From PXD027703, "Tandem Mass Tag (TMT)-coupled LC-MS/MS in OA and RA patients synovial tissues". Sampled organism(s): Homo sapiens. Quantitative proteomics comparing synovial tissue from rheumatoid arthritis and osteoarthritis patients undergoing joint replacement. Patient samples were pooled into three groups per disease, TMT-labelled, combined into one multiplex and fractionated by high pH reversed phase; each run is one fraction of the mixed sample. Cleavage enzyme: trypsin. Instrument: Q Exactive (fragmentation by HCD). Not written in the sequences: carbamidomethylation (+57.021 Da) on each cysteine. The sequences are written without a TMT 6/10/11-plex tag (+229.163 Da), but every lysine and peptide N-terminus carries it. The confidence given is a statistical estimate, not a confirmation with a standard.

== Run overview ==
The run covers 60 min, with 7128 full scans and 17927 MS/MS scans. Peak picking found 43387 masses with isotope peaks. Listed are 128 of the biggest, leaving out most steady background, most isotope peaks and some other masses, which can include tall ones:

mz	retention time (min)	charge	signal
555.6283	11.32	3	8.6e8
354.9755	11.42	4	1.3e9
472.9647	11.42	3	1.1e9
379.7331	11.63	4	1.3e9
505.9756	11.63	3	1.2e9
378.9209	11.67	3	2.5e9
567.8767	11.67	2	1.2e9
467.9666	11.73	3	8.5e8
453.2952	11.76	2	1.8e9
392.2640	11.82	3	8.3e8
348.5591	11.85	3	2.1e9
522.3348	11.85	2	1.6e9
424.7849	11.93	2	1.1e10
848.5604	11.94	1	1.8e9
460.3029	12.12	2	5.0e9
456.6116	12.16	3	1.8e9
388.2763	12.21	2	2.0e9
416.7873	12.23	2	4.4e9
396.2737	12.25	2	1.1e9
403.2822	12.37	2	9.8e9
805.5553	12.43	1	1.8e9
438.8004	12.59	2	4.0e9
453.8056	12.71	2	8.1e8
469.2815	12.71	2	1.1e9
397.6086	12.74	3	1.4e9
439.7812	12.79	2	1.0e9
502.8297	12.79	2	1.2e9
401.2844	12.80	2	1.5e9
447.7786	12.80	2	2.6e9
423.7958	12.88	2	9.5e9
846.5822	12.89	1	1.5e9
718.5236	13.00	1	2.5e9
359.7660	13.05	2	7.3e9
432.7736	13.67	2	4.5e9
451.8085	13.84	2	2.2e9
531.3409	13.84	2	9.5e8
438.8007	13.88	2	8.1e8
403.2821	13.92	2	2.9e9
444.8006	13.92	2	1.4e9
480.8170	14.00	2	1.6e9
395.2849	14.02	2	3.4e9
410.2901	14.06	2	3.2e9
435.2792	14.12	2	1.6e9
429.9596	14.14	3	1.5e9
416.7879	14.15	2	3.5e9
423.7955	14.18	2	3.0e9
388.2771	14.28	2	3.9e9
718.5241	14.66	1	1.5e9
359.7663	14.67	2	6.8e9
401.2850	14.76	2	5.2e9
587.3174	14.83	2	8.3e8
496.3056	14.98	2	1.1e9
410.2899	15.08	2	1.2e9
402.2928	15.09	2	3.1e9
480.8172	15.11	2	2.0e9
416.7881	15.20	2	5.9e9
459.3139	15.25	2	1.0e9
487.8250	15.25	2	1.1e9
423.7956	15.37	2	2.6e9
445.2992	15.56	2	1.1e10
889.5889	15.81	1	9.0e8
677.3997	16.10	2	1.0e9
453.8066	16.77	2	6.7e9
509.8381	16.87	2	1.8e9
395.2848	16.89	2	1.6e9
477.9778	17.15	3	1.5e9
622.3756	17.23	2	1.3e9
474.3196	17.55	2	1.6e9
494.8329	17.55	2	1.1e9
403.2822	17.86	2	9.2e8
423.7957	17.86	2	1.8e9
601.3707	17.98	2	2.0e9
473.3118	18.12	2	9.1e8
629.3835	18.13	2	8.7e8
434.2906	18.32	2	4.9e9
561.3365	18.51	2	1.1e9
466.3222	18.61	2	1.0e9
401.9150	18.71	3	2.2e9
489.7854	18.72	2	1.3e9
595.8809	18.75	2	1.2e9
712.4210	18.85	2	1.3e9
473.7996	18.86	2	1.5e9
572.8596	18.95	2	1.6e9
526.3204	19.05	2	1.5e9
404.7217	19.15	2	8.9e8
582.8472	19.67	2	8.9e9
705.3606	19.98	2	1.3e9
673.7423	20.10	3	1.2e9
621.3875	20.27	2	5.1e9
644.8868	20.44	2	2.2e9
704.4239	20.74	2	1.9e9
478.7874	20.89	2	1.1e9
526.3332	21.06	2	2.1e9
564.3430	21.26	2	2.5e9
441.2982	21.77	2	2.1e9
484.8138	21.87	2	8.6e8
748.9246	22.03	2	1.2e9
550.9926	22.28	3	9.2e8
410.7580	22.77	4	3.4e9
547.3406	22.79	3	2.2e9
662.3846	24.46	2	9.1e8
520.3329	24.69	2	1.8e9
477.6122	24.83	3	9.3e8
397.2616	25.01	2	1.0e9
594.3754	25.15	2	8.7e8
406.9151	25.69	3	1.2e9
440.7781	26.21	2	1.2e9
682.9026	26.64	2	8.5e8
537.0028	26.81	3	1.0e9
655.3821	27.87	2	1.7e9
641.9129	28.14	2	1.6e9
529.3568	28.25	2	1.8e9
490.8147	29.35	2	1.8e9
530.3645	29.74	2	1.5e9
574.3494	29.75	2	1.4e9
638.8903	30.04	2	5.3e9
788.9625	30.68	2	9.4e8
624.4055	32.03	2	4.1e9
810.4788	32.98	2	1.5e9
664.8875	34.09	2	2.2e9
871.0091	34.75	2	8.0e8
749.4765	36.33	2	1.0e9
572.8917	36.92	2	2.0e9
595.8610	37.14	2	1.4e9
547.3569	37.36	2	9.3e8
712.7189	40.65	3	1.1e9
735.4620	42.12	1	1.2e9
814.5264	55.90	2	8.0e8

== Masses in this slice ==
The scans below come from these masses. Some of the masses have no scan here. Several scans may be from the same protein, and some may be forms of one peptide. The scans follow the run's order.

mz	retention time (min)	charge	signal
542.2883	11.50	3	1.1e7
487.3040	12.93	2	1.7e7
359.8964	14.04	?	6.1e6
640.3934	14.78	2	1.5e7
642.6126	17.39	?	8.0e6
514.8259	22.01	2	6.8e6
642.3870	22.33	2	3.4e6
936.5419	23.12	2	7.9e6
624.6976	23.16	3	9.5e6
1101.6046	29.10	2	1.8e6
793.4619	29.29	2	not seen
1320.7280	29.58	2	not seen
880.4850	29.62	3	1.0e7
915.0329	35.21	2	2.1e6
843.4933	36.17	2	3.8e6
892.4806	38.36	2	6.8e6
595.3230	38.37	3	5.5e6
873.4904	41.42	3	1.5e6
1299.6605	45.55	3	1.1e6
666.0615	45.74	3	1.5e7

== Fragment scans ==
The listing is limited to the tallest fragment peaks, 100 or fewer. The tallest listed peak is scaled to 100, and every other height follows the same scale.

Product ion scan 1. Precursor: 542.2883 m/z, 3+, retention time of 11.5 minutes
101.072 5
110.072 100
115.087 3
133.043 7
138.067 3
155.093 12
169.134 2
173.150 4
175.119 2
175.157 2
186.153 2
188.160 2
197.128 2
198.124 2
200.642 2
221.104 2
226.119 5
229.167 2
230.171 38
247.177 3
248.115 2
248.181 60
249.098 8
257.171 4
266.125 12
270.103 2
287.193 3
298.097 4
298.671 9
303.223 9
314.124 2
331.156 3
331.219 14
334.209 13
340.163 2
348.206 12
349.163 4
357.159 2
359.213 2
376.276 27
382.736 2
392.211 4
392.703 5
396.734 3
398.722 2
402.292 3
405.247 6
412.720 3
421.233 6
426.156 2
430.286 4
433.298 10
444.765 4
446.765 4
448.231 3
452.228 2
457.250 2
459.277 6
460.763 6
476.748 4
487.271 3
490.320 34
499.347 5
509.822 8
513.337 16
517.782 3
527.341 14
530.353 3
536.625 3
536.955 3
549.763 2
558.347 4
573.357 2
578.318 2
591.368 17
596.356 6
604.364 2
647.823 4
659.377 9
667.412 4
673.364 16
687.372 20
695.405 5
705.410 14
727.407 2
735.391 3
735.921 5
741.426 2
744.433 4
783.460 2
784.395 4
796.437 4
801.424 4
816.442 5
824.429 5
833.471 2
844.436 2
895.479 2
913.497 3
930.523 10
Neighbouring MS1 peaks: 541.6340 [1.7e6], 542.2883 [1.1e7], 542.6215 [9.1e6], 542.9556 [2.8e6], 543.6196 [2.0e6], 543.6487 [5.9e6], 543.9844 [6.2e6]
Proposed peptide: TPVCHQCHK - 0.99
Source protein: PDZ and LIM domain protein 7 (PDLIM7, Q9NR12)
Marked peaks:
ion	m/z
immonium H	110.072
cleaved tag	230.171
y1	376.276
b4	687.372
y3	673.364
y2	513.337
b1	331.219
b3	527.341
a1	303.223
a4	659.377
immonium C(cam)	133.043
a3	499.347
b5	824.429
immonium Q	101.072
y4-NH3²⁺	392.703
y4-NH3	784.395
y2²⁺	257.171
b6²⁺	476.748
y4	801.424
y8²⁺	647.823
a5	796.437
b5²⁺	412.720
int(CHQ)	426.156
int(PVC)	357.159
y6²⁺	549.763

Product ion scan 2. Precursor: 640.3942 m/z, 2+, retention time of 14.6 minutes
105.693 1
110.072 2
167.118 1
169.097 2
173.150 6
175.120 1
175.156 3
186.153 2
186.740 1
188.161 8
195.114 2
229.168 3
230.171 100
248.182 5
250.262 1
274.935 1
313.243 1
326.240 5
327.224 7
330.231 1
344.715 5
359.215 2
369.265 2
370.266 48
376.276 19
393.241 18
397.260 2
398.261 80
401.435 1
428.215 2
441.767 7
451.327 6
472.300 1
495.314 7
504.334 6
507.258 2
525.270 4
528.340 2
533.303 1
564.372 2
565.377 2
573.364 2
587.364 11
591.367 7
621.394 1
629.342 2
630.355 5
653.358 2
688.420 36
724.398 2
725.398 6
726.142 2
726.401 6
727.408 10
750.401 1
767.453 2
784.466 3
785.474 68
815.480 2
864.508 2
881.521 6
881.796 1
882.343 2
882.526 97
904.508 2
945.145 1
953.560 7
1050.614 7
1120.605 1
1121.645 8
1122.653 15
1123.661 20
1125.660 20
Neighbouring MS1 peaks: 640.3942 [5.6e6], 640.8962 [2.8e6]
Proposed peptide: PAPPPSQK - 0.99
Source protein: Target of Nesh-SH3 (ABI3BP, Q7Z7G0)
Marked peaks:
ion	m/z
cleaved tag	230.171
y6	882.526
b2	398.261
y5	785.474
a2	370.266
y4	688.420
y1	376.276
y5²⁺	393.241
b3	495.314
y3	591.367
y6²⁺	441.767
y7	953.560
b1	327.224
y2	504.334
y4²⁺	344.715
y6-H2O	864.508
b7	904.508
int(PP)	195.114
int(PPPSQ)	507.258
int(AP)	169.097
int(PP-CO)	167.118

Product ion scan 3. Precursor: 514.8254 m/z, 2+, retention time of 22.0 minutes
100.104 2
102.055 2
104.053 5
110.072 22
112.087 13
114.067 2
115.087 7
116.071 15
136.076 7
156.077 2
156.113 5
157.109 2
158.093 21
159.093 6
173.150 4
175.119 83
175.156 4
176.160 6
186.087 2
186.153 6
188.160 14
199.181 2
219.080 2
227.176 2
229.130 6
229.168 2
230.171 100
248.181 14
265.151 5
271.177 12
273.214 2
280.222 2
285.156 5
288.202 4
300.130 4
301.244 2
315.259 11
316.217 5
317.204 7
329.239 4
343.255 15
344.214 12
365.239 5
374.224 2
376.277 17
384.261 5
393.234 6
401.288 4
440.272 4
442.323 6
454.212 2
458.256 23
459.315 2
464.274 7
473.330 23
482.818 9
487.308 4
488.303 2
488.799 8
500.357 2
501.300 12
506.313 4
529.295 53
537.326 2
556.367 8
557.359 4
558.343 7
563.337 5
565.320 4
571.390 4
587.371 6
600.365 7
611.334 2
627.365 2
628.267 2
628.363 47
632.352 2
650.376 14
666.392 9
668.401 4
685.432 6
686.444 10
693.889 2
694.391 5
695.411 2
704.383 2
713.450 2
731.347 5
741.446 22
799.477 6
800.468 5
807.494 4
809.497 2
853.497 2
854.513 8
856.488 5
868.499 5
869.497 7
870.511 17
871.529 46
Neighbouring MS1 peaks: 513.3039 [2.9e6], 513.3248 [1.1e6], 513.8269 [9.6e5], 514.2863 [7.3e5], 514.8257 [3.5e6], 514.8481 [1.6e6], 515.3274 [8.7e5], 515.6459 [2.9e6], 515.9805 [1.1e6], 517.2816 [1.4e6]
Proposed peptide: NNAVLLR - 0.99
Source protein: Enoyl-CoA delta isomerase 2 (ECI2, O75521)
Marked peaks:
ion	m/z
cleaved tag	230.171
y1	175.119
b3	529.295
b4	628.363
b2	458.256
b5	741.446
y1-NH3	158.093
immonium R-NH3	112.087
y2-NH3	271.177
a3	501.300
b1	344.214
a4	600.365
y6	685.432
int(NAV)	285.156
a1	316.217
y3-NH3	384.261
precursor-NH3²⁺	506.313
y5	571.390
y2	288.202
y3	401.288
a5	713.450
y1-H2O	157.109
b4-NH3	611.334
y4	500.357

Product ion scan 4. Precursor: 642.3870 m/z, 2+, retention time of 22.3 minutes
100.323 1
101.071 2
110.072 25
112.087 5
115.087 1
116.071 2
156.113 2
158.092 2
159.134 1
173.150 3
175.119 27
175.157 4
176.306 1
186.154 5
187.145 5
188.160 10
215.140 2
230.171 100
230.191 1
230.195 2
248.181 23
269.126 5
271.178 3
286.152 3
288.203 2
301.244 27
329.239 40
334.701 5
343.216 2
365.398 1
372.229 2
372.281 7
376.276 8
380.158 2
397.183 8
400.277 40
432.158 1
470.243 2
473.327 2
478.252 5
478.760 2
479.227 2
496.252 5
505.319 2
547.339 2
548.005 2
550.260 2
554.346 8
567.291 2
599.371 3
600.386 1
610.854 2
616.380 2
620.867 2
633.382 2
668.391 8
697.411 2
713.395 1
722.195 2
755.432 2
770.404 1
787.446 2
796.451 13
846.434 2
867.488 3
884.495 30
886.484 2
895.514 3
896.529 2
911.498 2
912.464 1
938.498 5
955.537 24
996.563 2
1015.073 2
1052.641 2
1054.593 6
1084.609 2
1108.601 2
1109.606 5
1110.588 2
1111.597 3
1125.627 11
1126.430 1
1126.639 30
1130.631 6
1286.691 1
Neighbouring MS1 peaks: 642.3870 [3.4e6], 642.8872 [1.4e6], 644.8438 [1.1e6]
Proposed peptide: VAPGNQVTLR - 0.99
Source protein: Procollagen C-endopeptidase enhancer 1 (PCOLCE, Q15113)
Marked peaks:
ion	m/z
cleaved tag	230.171
b1	329.239
b2	400.277
y8	884.495
y1	175.119
a1	301.244
y9	955.537
b6	796.451
b5	668.391
int(PGNQ)	397.183
b4	554.346
a2	372.281
immonium R-NH3	112.087
int(TL-CO)	187.145
int(PGNQV)	496.252
int(PGN)	269.126
y9-NH3	938.498
b7	895.514
y2-NH3	271.178
b8	996.563
precursor-H2O²⁺	633.382
immonium Q	101.071
y7	787.446
y3-NH3	372.229
y5	616.380
int(TL)	215.140
y1-NH3	158.092
y2	288.203
y6-NH3	713.395
y7-NH3	770.404

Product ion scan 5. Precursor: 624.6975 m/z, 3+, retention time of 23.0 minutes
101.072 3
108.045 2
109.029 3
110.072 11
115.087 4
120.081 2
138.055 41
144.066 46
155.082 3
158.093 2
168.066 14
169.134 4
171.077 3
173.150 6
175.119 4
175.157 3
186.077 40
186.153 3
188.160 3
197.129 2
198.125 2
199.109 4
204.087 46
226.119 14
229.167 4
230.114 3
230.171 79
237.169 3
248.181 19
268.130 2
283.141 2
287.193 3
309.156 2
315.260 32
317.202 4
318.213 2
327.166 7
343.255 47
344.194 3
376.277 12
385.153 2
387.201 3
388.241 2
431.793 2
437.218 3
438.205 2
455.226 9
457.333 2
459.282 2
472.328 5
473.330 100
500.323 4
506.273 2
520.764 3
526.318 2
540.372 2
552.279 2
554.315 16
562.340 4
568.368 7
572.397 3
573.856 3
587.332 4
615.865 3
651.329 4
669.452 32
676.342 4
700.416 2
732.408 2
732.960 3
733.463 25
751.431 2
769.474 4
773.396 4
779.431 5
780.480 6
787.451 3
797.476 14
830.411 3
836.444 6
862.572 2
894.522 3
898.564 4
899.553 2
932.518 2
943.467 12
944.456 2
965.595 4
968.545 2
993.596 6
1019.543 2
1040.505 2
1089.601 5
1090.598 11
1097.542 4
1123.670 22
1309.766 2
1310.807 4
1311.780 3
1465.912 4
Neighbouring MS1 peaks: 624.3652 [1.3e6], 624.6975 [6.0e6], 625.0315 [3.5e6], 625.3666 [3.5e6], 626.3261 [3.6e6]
Proposed peptide: IPQT[Glycan:O-HexNAc2]QPVPK - 0.90
Source protein: Target of Nesh-SH3 (ABI3BP, Q7Z7G0)
Marked peaks:
ion	m/z
y2	473.330
cleaved tag	230.171
b1	343.255
oxonium HexNAc fragment	144.066
oxonium HexNAc	204.087
oxonium HexNAc fragment	138.055
oxonium HexNAc-H2O	186.077
a1	315.260
y4	669.452
Y0²⁺	733.463
y8	1123.670
int(PQ)	226.119
oxonium HexNAc-2H2O	168.066
b5	797.476
y1	376.277
int(PQTQ)	455.226
b3	568.368
int(PQT)	327.166
b7	993.596
y5-NH3	780.480
y6	898.564
y8²⁺	562.340
a7	965.595
int(PV-CO)	169.134
Y0	1465.912
a5	769.474
b6	894.522
immonium Q	101.072
y2²⁺	237.169
int(QT)	230.114
y3	572.397
int(PQTQP)	552.279
int(PV)	197.129
int(PQ-CO)	198.125
int(PQT-H2O)	309.156
a3	540.372

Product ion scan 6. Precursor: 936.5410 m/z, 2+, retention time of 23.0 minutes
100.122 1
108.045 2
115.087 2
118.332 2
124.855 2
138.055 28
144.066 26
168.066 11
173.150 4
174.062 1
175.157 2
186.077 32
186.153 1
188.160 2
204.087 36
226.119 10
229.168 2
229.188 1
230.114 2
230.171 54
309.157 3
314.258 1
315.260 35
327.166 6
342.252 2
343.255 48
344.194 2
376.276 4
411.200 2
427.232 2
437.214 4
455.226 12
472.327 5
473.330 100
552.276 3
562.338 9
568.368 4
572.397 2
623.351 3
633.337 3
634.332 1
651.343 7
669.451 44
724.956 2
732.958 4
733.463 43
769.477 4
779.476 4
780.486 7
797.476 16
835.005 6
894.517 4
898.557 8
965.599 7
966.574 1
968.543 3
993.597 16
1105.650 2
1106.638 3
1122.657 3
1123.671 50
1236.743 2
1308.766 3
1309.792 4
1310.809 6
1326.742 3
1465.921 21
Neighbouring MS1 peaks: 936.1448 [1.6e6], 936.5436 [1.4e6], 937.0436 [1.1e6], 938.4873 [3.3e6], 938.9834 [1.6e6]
Proposed peptide: IPQT[Glycan:O-HexNAc2]QPVPK - 0.90
Source protein: Target of Nesh-SH3 (ABI3BP, Q7Z7G0)
Marked peaks:
ion	m/z
y2	473.330
cleaved tag	230.171
y8	1123.671
b1	343.255
y4	669.451
Y0²⁺	733.463
oxonium HexNAc	204.087
a1	315.260
oxonium HexNAc-H2O	186.077
oxonium HexNAc fragment	138.055
oxonium HexNAc fragment	144.066
Y0	1465.921
b5	797.476
b7	993.597
int(PQTQ)	455.226
oxonium HexNAc-2H2O	168.066
int(PQ)	226.119
y8²⁺	562.338
y6	898.557
a7	965.599
y5-NH3	780.486
Y1²⁺	835.005
int(PQT)	327.166
y1	376.276
b3	568.368
a5	769.477
int(PQTQP)	552.276
int(PQT-H2O)	309.157
y8-NH3	1106.638
int(QT)	230.114
y8-H2O	1105.650
y3	572.397

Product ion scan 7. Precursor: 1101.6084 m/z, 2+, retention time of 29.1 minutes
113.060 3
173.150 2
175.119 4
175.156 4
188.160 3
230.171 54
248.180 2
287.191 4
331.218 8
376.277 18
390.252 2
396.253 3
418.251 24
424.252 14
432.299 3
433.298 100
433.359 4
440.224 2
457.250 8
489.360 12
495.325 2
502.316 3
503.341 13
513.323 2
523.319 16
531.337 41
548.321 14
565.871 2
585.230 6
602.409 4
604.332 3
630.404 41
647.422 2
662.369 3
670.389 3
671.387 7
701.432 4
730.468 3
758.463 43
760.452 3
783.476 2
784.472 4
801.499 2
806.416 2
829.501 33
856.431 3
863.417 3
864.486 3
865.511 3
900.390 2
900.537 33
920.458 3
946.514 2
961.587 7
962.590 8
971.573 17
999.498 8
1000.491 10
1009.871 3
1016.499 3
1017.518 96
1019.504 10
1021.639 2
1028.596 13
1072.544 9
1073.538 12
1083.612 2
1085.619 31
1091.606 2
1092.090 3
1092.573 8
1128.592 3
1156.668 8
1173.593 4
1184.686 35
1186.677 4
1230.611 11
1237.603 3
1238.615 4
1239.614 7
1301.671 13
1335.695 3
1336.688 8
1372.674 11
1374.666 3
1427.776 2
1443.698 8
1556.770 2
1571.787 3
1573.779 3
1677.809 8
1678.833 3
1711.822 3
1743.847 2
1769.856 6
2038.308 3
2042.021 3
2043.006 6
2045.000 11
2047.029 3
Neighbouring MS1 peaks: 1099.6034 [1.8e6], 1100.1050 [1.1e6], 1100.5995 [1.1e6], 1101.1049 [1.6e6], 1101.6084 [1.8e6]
Proposed peptide: TSIVQAAAGGVPGGGSNN[Deamidated]GK picked at isotope +1 - 0.90
Source protein: PDZ and LIM domain protein 7 (PDLIM7, Q9NR12)
Marked peaks:
ion	m/z
y2	433.298
y9	1017.518
cleaved tag	230.171
b5	758.463
b3	531.337
b4	630.404
b11	1184.686
b6	829.501
b7	900.537
b10	1085.619
b2	418.251
y1	376.277
b8	971.573
y3	548.321
b9	1028.596
a3	503.341
y13	1301.671
y9-NH3	1000.491
b1	331.218
a4	602.409
a5	730.468
precursor-H2O²⁺	1092.090
y8	920.458
y16	1571.787
y4	662.369
a2	390.252
y6	806.416
b3-H2O	513.323

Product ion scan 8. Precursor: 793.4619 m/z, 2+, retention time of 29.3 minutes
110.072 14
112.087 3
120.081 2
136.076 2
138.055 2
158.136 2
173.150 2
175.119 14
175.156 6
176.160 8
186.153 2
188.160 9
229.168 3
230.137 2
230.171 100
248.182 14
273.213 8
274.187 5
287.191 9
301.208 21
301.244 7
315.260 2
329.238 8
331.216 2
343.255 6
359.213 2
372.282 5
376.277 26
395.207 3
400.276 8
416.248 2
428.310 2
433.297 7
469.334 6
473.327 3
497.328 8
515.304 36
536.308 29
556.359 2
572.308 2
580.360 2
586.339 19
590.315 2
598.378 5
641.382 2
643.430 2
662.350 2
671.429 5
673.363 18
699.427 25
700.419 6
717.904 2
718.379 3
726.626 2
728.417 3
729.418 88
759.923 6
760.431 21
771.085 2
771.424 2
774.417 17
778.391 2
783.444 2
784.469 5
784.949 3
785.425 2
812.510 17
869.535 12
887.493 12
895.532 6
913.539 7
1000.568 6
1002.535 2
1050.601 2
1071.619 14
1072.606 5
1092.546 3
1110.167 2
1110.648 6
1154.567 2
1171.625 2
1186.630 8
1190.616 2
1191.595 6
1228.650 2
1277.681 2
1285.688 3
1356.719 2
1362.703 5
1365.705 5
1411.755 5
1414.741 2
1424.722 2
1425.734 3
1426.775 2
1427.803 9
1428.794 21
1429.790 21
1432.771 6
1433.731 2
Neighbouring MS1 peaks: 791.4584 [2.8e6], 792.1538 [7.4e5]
Proposed peptide: AVDALLTHCK - 0.99
Source protein: Ribosomal L1 domain-containing protein 1 (RSL1D1, O76021)
Marked peaks:
ion	m/z
cleaved tag	230.171
b3	515.304
y2	536.308
y1	376.277
b5	699.427
b1	301.208
b4	586.339
y3	673.363
b6	812.510
y4	774.417
immonium H	110.072
y7	1071.619
y5	887.493
b2	400.276
a1	273.213
y8	1186.630
b7	913.539
y6	1000.568
b7-H2O	895.532
a2	372.282
precursor-H2O²⁺	784.469
a5	671.429
y9	1285.688
precursor-NH3²⁺	784.949
b8	1050.601

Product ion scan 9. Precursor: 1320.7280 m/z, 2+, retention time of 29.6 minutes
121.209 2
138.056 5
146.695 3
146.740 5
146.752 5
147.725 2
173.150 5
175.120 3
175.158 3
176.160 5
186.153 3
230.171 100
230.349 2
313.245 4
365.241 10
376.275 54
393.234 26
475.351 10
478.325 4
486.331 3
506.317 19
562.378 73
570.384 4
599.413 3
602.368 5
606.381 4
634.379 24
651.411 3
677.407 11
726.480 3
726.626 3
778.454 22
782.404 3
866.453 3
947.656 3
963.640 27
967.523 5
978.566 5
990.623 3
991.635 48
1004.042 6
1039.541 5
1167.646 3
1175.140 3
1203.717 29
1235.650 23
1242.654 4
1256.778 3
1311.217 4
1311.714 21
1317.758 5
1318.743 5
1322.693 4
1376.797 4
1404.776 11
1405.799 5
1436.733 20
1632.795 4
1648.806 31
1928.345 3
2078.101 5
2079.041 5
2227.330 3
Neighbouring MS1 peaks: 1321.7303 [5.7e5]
Proposed peptide: YIQKPDNSPCSITDSVK picked at isotope +1 - 0.99
Source protein: Target of Nesh-SH3 (ABI3BP, Q7Z7G0)
Marked peaks:
ion	m/z
cleaved tag	230.171
y3	562.378
y1	376.275
b4	991.635
y13	1648.806
b6	1203.717
a4	963.640
b1	393.234
b3	634.379
y9	1235.650
y5	778.454
precursor-NH3²⁺	1311.714
y11	1436.733
b2	506.317
y4	677.407
b8	1404.776
a1	365.241
y2	475.351
b14²⁺	1039.541
b7	1317.758
b14	2078.101
y7	978.566
y10	1322.693
a2	478.325
precursor-H2O²⁺	1311.217
a8	1376.797
a3	606.381
b11-NH3²⁺	866.453
int(IQK)	599.413

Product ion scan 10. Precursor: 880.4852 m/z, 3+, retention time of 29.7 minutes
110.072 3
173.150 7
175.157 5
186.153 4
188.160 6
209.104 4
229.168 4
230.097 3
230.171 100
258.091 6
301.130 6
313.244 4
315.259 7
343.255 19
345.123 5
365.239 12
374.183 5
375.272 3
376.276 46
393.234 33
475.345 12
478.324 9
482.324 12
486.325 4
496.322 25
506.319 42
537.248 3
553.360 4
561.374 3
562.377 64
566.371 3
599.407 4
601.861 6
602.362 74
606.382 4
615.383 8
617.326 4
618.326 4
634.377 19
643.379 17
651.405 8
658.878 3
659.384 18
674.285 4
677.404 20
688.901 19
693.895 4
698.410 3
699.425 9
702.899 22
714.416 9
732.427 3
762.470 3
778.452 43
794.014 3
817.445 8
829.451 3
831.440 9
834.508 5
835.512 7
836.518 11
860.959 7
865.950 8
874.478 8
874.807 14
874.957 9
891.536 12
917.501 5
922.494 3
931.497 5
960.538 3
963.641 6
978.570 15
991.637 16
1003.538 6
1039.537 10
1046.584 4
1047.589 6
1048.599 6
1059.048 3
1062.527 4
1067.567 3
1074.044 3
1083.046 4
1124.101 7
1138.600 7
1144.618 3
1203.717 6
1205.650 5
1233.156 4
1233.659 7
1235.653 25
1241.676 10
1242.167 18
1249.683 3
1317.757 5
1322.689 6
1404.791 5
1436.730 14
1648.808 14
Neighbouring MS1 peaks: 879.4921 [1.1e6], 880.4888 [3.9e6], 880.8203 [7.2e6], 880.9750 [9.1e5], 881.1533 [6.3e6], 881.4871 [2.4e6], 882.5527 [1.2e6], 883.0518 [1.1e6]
Proposed peptide: YIQKPDNSPCSITDSVK - 0.99
Source protein: Target of Nesh-SH3 (ABI3BP, Q7Z7G0)
Marked peaks:
ion	m/z
cleaved tag	230.171
b6²⁺	602.362
y3	562.377
y1	376.276
y5	778.452
b2	506.319
b1	393.234
b4²⁺	496.322
y9	1235.653
b8²⁺	702.899
y4	677.404
b3	634.377
b7²⁺	659.384
b4	991.637
y7	978.570
y13	1648.808
y11	1436.730
precursor-NH3³⁺	874.807
a1	365.239
y2	475.345
y6	891.536
b14²⁺	1039.537
a2	478.324
b11²⁺	874.957
b10²⁺	831.440
b11-H2O²⁺	865.950
precursor-H2O³⁺	874.478
y16²⁺	1124.101
y8	1138.600
b6	1203.717
y10	1322.689
int(PC)	258.091
y14²⁺	1003.538
a4	963.641
b12²⁺	931.497
b7	1317.757
b8	1404.791
int(SPC)	345.123
y9²⁺	618.326
b15²⁺	1083.046
b8-H2O²⁺	693.895
int(IQK)	599.407
int(QK)	486.325
a3	606.382
int(PCSITD)	674.285
y15²⁺	1067.567
int(PC-CO)	230.097
b12-H2O²⁺	922.494
y15-NH3²⁺	1059.048
b15-H2O²⁺	1074.044

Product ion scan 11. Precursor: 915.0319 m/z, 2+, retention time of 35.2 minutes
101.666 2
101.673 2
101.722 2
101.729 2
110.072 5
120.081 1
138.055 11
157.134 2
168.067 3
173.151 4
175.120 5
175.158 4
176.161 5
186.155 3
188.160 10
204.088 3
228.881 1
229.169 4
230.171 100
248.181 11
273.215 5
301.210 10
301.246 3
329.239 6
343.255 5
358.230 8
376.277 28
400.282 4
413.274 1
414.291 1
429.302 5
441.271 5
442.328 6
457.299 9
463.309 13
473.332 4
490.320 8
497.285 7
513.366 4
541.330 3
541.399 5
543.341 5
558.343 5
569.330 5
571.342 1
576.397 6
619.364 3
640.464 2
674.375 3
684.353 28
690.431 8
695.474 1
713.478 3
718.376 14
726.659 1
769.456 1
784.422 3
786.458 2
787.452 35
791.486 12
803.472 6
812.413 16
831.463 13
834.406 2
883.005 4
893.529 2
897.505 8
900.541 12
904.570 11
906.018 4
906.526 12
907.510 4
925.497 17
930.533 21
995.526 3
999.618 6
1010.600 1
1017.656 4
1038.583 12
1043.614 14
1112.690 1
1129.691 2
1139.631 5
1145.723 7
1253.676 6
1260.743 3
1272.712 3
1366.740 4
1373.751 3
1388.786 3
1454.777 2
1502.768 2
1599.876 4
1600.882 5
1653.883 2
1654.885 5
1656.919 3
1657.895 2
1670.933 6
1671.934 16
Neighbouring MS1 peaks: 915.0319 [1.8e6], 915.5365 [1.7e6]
Proposed peptide: PNQDQILTNLSK - 0.99
Source protein: Procollagen C-endopeptidase enhancer 1 (PCOLCE, Q15113)
Marked peaks:
ion	m/z
cleaved tag	230.171
y1	376.277
b4	684.353
b6	925.497
b5	812.413
y2	463.309
precursor-NH3²⁺	906.526
y5	791.486
b7	1038.583
y6	904.570
y4	690.431
a6	897.505
y8	1145.723
y3	576.397
b9	1253.676
b8	1139.631
b3	569.330
b2	441.271
y7	1017.656
a5	784.422
y9	1260.743
a3	541.330
a2	413.274

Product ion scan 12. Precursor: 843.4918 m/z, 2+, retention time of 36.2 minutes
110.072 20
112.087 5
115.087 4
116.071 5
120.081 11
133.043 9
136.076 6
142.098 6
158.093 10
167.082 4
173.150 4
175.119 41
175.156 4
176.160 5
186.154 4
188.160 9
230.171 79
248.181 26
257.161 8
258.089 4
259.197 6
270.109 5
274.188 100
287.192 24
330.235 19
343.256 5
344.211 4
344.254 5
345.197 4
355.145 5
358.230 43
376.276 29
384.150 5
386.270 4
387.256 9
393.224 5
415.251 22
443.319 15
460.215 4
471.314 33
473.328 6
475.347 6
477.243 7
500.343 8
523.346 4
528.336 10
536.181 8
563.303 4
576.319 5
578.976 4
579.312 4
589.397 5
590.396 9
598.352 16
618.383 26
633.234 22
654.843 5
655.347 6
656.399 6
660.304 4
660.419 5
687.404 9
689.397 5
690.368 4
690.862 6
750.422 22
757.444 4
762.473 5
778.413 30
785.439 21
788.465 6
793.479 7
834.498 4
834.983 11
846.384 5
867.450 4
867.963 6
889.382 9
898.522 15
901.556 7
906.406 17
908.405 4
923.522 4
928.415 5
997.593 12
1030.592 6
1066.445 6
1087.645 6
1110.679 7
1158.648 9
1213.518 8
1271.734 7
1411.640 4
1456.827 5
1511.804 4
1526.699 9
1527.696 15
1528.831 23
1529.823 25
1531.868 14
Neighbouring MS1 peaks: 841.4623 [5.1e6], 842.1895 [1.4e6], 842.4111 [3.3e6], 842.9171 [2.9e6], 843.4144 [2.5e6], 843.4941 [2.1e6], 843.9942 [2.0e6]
Proposed peptide: GQIQEIVLVGGSTR - 0.99
Source protein: Heat shock-related 70 kDa protein 2 (HSPA2, P54652)
Marked peaks:
ion	m/z
cleaved tag	230.171
y1	175.119
b1	287.192
b2	415.251
b5	785.439
b6	898.522
b7	997.593
precursor-NH3²⁺	834.983
b3	528.336
y1-NH3	158.093
a2	387.256
y11	1158.648
a3	500.343
y12	1271.734
b8	1110.679
y9	901.556
y5	477.243
b4	656.399
a1	259.197
y10	1030.592
y8	788.465
immonium R-NH3	112.087
y7	689.397
y5-NH3	460.215
a5	757.444

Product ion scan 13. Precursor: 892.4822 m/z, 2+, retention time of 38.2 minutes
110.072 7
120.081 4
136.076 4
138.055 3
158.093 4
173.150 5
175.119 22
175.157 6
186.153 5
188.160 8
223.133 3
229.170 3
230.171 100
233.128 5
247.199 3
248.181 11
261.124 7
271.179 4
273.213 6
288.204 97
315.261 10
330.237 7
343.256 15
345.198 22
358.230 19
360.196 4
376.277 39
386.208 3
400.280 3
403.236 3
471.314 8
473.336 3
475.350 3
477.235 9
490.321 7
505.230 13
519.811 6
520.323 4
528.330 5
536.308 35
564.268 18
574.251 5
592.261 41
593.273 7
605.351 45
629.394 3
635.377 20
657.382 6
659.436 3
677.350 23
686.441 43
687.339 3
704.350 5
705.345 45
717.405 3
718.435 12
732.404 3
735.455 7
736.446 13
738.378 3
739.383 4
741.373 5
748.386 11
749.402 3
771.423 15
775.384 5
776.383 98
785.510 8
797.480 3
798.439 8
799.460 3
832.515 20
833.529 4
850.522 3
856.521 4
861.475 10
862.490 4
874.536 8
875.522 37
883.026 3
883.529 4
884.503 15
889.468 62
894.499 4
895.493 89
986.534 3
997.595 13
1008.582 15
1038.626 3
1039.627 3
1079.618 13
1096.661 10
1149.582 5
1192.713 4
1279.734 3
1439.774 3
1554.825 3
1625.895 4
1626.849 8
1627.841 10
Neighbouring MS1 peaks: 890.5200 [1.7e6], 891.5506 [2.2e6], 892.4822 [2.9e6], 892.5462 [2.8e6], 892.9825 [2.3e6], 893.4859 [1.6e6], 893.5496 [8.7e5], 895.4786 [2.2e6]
Proposed peptide: DCSIALPYVCK - 0.99
Source protein: C-type mannose receptor 2 (MRC2, Q9UBG0)
Marked peaks:
ion	m/z
cleaved tag	230.171
b5	776.383
y5	895.493
b6	889.468
b4	705.345
b3	592.261
y1	376.277
y2	536.308
a4	677.350
b1	345.198
y3	635.377
a3	564.268
y6	1008.582
y7	1079.618
b2	505.230
a5	748.386
a6	861.475
a2	477.235
y4	798.439
int(PY)	261.124
b3-H2O	574.251
b8	1149.582
int(PY-CO)	233.128
int(PYV)	360.196
immonium Y	136.076
y10	1439.774
b4-H2O	687.339
y9	1279.734

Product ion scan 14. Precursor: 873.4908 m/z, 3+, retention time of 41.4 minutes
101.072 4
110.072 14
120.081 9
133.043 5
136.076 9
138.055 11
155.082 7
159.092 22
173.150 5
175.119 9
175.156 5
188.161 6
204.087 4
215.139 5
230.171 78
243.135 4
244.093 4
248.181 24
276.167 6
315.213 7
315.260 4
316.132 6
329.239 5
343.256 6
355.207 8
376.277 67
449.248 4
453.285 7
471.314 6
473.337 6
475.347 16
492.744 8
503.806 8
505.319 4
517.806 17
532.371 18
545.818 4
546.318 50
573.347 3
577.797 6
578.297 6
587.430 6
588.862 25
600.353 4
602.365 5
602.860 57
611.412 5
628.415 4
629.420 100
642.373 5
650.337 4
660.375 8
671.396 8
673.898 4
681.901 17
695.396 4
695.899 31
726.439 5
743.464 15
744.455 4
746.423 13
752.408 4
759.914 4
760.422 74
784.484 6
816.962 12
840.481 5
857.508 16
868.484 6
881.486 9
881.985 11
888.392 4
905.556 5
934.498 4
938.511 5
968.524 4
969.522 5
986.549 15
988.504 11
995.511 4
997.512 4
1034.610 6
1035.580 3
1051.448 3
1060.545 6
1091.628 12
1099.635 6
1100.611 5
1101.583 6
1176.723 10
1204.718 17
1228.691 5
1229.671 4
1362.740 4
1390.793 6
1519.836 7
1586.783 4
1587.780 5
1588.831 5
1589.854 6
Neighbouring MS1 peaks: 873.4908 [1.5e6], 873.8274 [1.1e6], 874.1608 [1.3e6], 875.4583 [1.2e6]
Proposed peptide: KGFNEGLWEIENNPGVK - 0.99
Source protein: Hepatoma-derived growth factor-related protein 3 (HDGFL3, Q9Y3E1)
Marked peaks:
ion	m/z
y4	629.420
cleaved tag	230.171
b9²⁺	760.422
y1	376.277
b7²⁺	602.860
b6²⁺	546.318
b8²⁺	695.899
immonium W	159.092
y3	532.371
b7	1204.718
b5²⁺	517.806
y2	475.347
y6	857.508
y7	986.549
y5	743.464
b10²⁺	816.962
b6	1091.628
b11²⁺ isotope	881.985
a7	1176.723
b11²⁺	881.486
immonium F	120.081
b9	1519.836
int(PG)	155.082
y4²⁺	315.213
b4²⁺	453.285
b1	587.430
b8	1390.793
int(WE)	316.132
b5	1034.610
y8	1099.635
b12²⁺	938.511
int(EI-CO)	215.139
y6-NH3	840.481
b4	905.556
y7-NH3	969.522
y4-H2O	611.412
y5-NH3	726.439
int(EI)	243.135
int(NE)	244.093

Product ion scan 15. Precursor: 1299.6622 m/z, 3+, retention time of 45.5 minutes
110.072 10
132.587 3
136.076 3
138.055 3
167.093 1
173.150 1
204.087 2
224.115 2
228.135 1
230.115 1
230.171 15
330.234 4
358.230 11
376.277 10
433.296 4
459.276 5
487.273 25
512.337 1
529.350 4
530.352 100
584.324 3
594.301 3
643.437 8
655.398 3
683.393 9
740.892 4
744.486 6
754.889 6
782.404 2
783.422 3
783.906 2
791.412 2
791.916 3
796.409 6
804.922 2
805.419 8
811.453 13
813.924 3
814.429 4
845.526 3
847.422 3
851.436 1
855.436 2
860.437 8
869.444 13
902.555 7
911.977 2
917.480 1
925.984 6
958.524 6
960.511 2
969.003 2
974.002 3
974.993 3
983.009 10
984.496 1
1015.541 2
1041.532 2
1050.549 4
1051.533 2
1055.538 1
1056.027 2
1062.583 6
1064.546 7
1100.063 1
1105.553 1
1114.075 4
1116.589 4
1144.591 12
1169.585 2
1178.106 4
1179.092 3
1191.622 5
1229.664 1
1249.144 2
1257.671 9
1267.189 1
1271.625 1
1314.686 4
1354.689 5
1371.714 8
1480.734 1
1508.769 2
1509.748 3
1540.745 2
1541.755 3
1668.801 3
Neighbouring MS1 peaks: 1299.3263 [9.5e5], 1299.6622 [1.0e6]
Proposed peptide: QEPVQFGEIGGHTQINYVQWYECGTTIPGK picked at isotope +2 - 0.99
Source protein: Target of Nesh-SH3 (ABI3BP, Q7Z7G0)
Marked peaks:
ion	m/z
y3	530.352
b2	487.273
cleaved tag	230.171
b5	811.453
b14²⁺	869.444
b8	1144.591
b1	358.230
y1	376.277
immonium H	110.072
b16²⁺	983.009
b9	1257.671
b4	683.393
y4	643.437
b14-H2O²⁺	860.437
b11	1371.714
b13²⁺	805.419
b17²⁺	1064.546
y7	902.555
b6	958.524
y5	744.486
b15²⁺	925.984
b13-H2O²⁺	796.409
b12²⁺	754.889
y8	1062.583
y9	1191.622
a2	459.276
y10	1354.689
b19²⁺	1178.106
b18²⁺	1114.075
a1	330.234
b10	1314.686
a8	1116.589
y2	433.296
y6	845.526
b3	584.324
b16-H2O²⁺	974.002
a4	655.398
immonium Y	136.076
b17-NH3²⁺	1056.027
b19-NH3²⁺	1169.585
b7	1015.541
b12	1508.769
int(TQ)	230.115
int(VQ)	228.135
b15-NH3²⁺	917.480
y3-H2O	512.337
b17-H2O²⁺	1055.538
b18-NH3²⁺	1105.553

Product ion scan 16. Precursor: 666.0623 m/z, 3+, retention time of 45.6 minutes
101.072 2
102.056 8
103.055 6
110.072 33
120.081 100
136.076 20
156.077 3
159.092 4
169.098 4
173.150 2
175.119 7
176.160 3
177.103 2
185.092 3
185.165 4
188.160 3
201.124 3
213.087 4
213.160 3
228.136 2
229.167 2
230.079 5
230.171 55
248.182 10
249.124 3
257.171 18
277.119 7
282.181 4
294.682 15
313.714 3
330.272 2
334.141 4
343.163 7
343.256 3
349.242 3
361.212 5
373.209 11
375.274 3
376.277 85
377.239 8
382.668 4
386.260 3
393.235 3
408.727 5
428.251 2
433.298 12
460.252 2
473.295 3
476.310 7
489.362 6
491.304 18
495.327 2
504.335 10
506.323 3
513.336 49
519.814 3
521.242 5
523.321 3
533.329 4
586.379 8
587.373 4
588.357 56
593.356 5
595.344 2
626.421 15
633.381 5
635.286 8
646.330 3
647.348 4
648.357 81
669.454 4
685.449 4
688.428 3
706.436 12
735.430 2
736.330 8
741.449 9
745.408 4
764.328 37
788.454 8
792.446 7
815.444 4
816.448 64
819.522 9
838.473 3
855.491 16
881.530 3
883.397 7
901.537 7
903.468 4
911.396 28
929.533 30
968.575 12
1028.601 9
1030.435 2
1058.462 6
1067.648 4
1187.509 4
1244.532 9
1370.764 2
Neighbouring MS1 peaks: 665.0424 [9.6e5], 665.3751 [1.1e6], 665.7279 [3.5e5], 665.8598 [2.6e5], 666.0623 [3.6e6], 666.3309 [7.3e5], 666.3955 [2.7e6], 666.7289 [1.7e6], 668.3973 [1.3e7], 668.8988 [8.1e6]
Proposed peptide: FVGDPALVLNDIHK - 0.99
Source protein: Dystroglycan 1 (DAG1, Q14118)
Marked peaks:
ion	m/z
immonium F	120.081
y1	376.277
b4	648.357
b6	816.448
cleaved tag	230.171
y2	513.336
immonium H	110.072
b7	929.533
y2²⁺	257.171
y5	855.491
y3	626.421
y6	968.575
y4	741.449
b8	1028.601
b1	377.239
a6	788.454
int(LND)	343.163
b2	476.310
a7	901.537
int(ND)	230.079
b3	533.329
b5	745.408
int(DP)	213.087
int(LV-CO)	185.165
int(PA)	169.098
y7	1067.648
int(PAL)	282.181
int(LV)	213.160
y3²⁺	313.714
int(DP-CO)	185.092
y5-NH3	838.473
a1	349.242
y2-H2O	495.327
int(LN)	228.136
b11	1370.764
y5²⁺	428.251

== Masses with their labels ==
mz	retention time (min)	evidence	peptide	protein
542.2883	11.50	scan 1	TPVCHQCHK	PDLIM7
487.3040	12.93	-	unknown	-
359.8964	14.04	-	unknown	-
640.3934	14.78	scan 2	PAPPPSQK	ABI3BP
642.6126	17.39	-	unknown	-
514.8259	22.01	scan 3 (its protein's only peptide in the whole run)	NNAVLLR	ECI2 (rests on one peptide)
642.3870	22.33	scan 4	VAPGNQVTLR	PCOLCE
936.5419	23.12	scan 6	IPQT[Glycan:O-HexNAc2]QPVPK	ABI3BP
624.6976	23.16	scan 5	IPQT[Glycan:O-HexNAc2]QPVPK	ABI3BP
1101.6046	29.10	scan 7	TSIVQAAAGGVPGGGSNN[Deamidated]GK picked at isotope +1	PDLIM7
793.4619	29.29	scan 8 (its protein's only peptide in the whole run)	AVDALLTHCK	RSL1D1 (rests on one peptide)
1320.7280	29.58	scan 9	YIQKPDNSPCSITDSVK picked at isotope +1	ABI3BP
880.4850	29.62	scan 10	YIQKPDNSPCSITDSVK	ABI3BP
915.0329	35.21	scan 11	PNQDQILTNLSK	PCOLCE
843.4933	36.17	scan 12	GQIQEIVLVGGSTR	HSPA2
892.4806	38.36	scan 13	DCSIALPYVCK	MRC2
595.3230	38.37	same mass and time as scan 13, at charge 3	DCSIALPYVCK	MRC2
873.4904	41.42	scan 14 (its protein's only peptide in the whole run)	KGFNEGLWEIENNPGVK	HDGFL3 (rests on one peptide)
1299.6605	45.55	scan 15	QEPVQFGEIGGHTQINYVQWYECGTTIPGK picked at isotope +2	ABI3BP
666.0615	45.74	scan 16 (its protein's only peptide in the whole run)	FVGDPALVLNDIHK	DAG1 (rests on one peptide)

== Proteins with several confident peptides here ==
- Scans 1 and 7: 2 peptides of PDZ and LIM domain protein 7 (PDLIM7, Q9NR12). These scans cover residues 259-287 of its 457 residues.
- Scans 2, 5, 6, 9, 10 and 15: 4 peptides of Target of Nesh-SH3 (ABI3BP, Q7Z7G0). These scans cover residues 98-105, 545-553, 798-814 and 1038-1067 of its 1068 residues.
- Scans 4 and 11: 2 peptides of Procollagen C-endopeptidase enhancer 1 (PCOLCE, Q15113). These scans cover residues 121-130 and 423-434 of its 449 residues.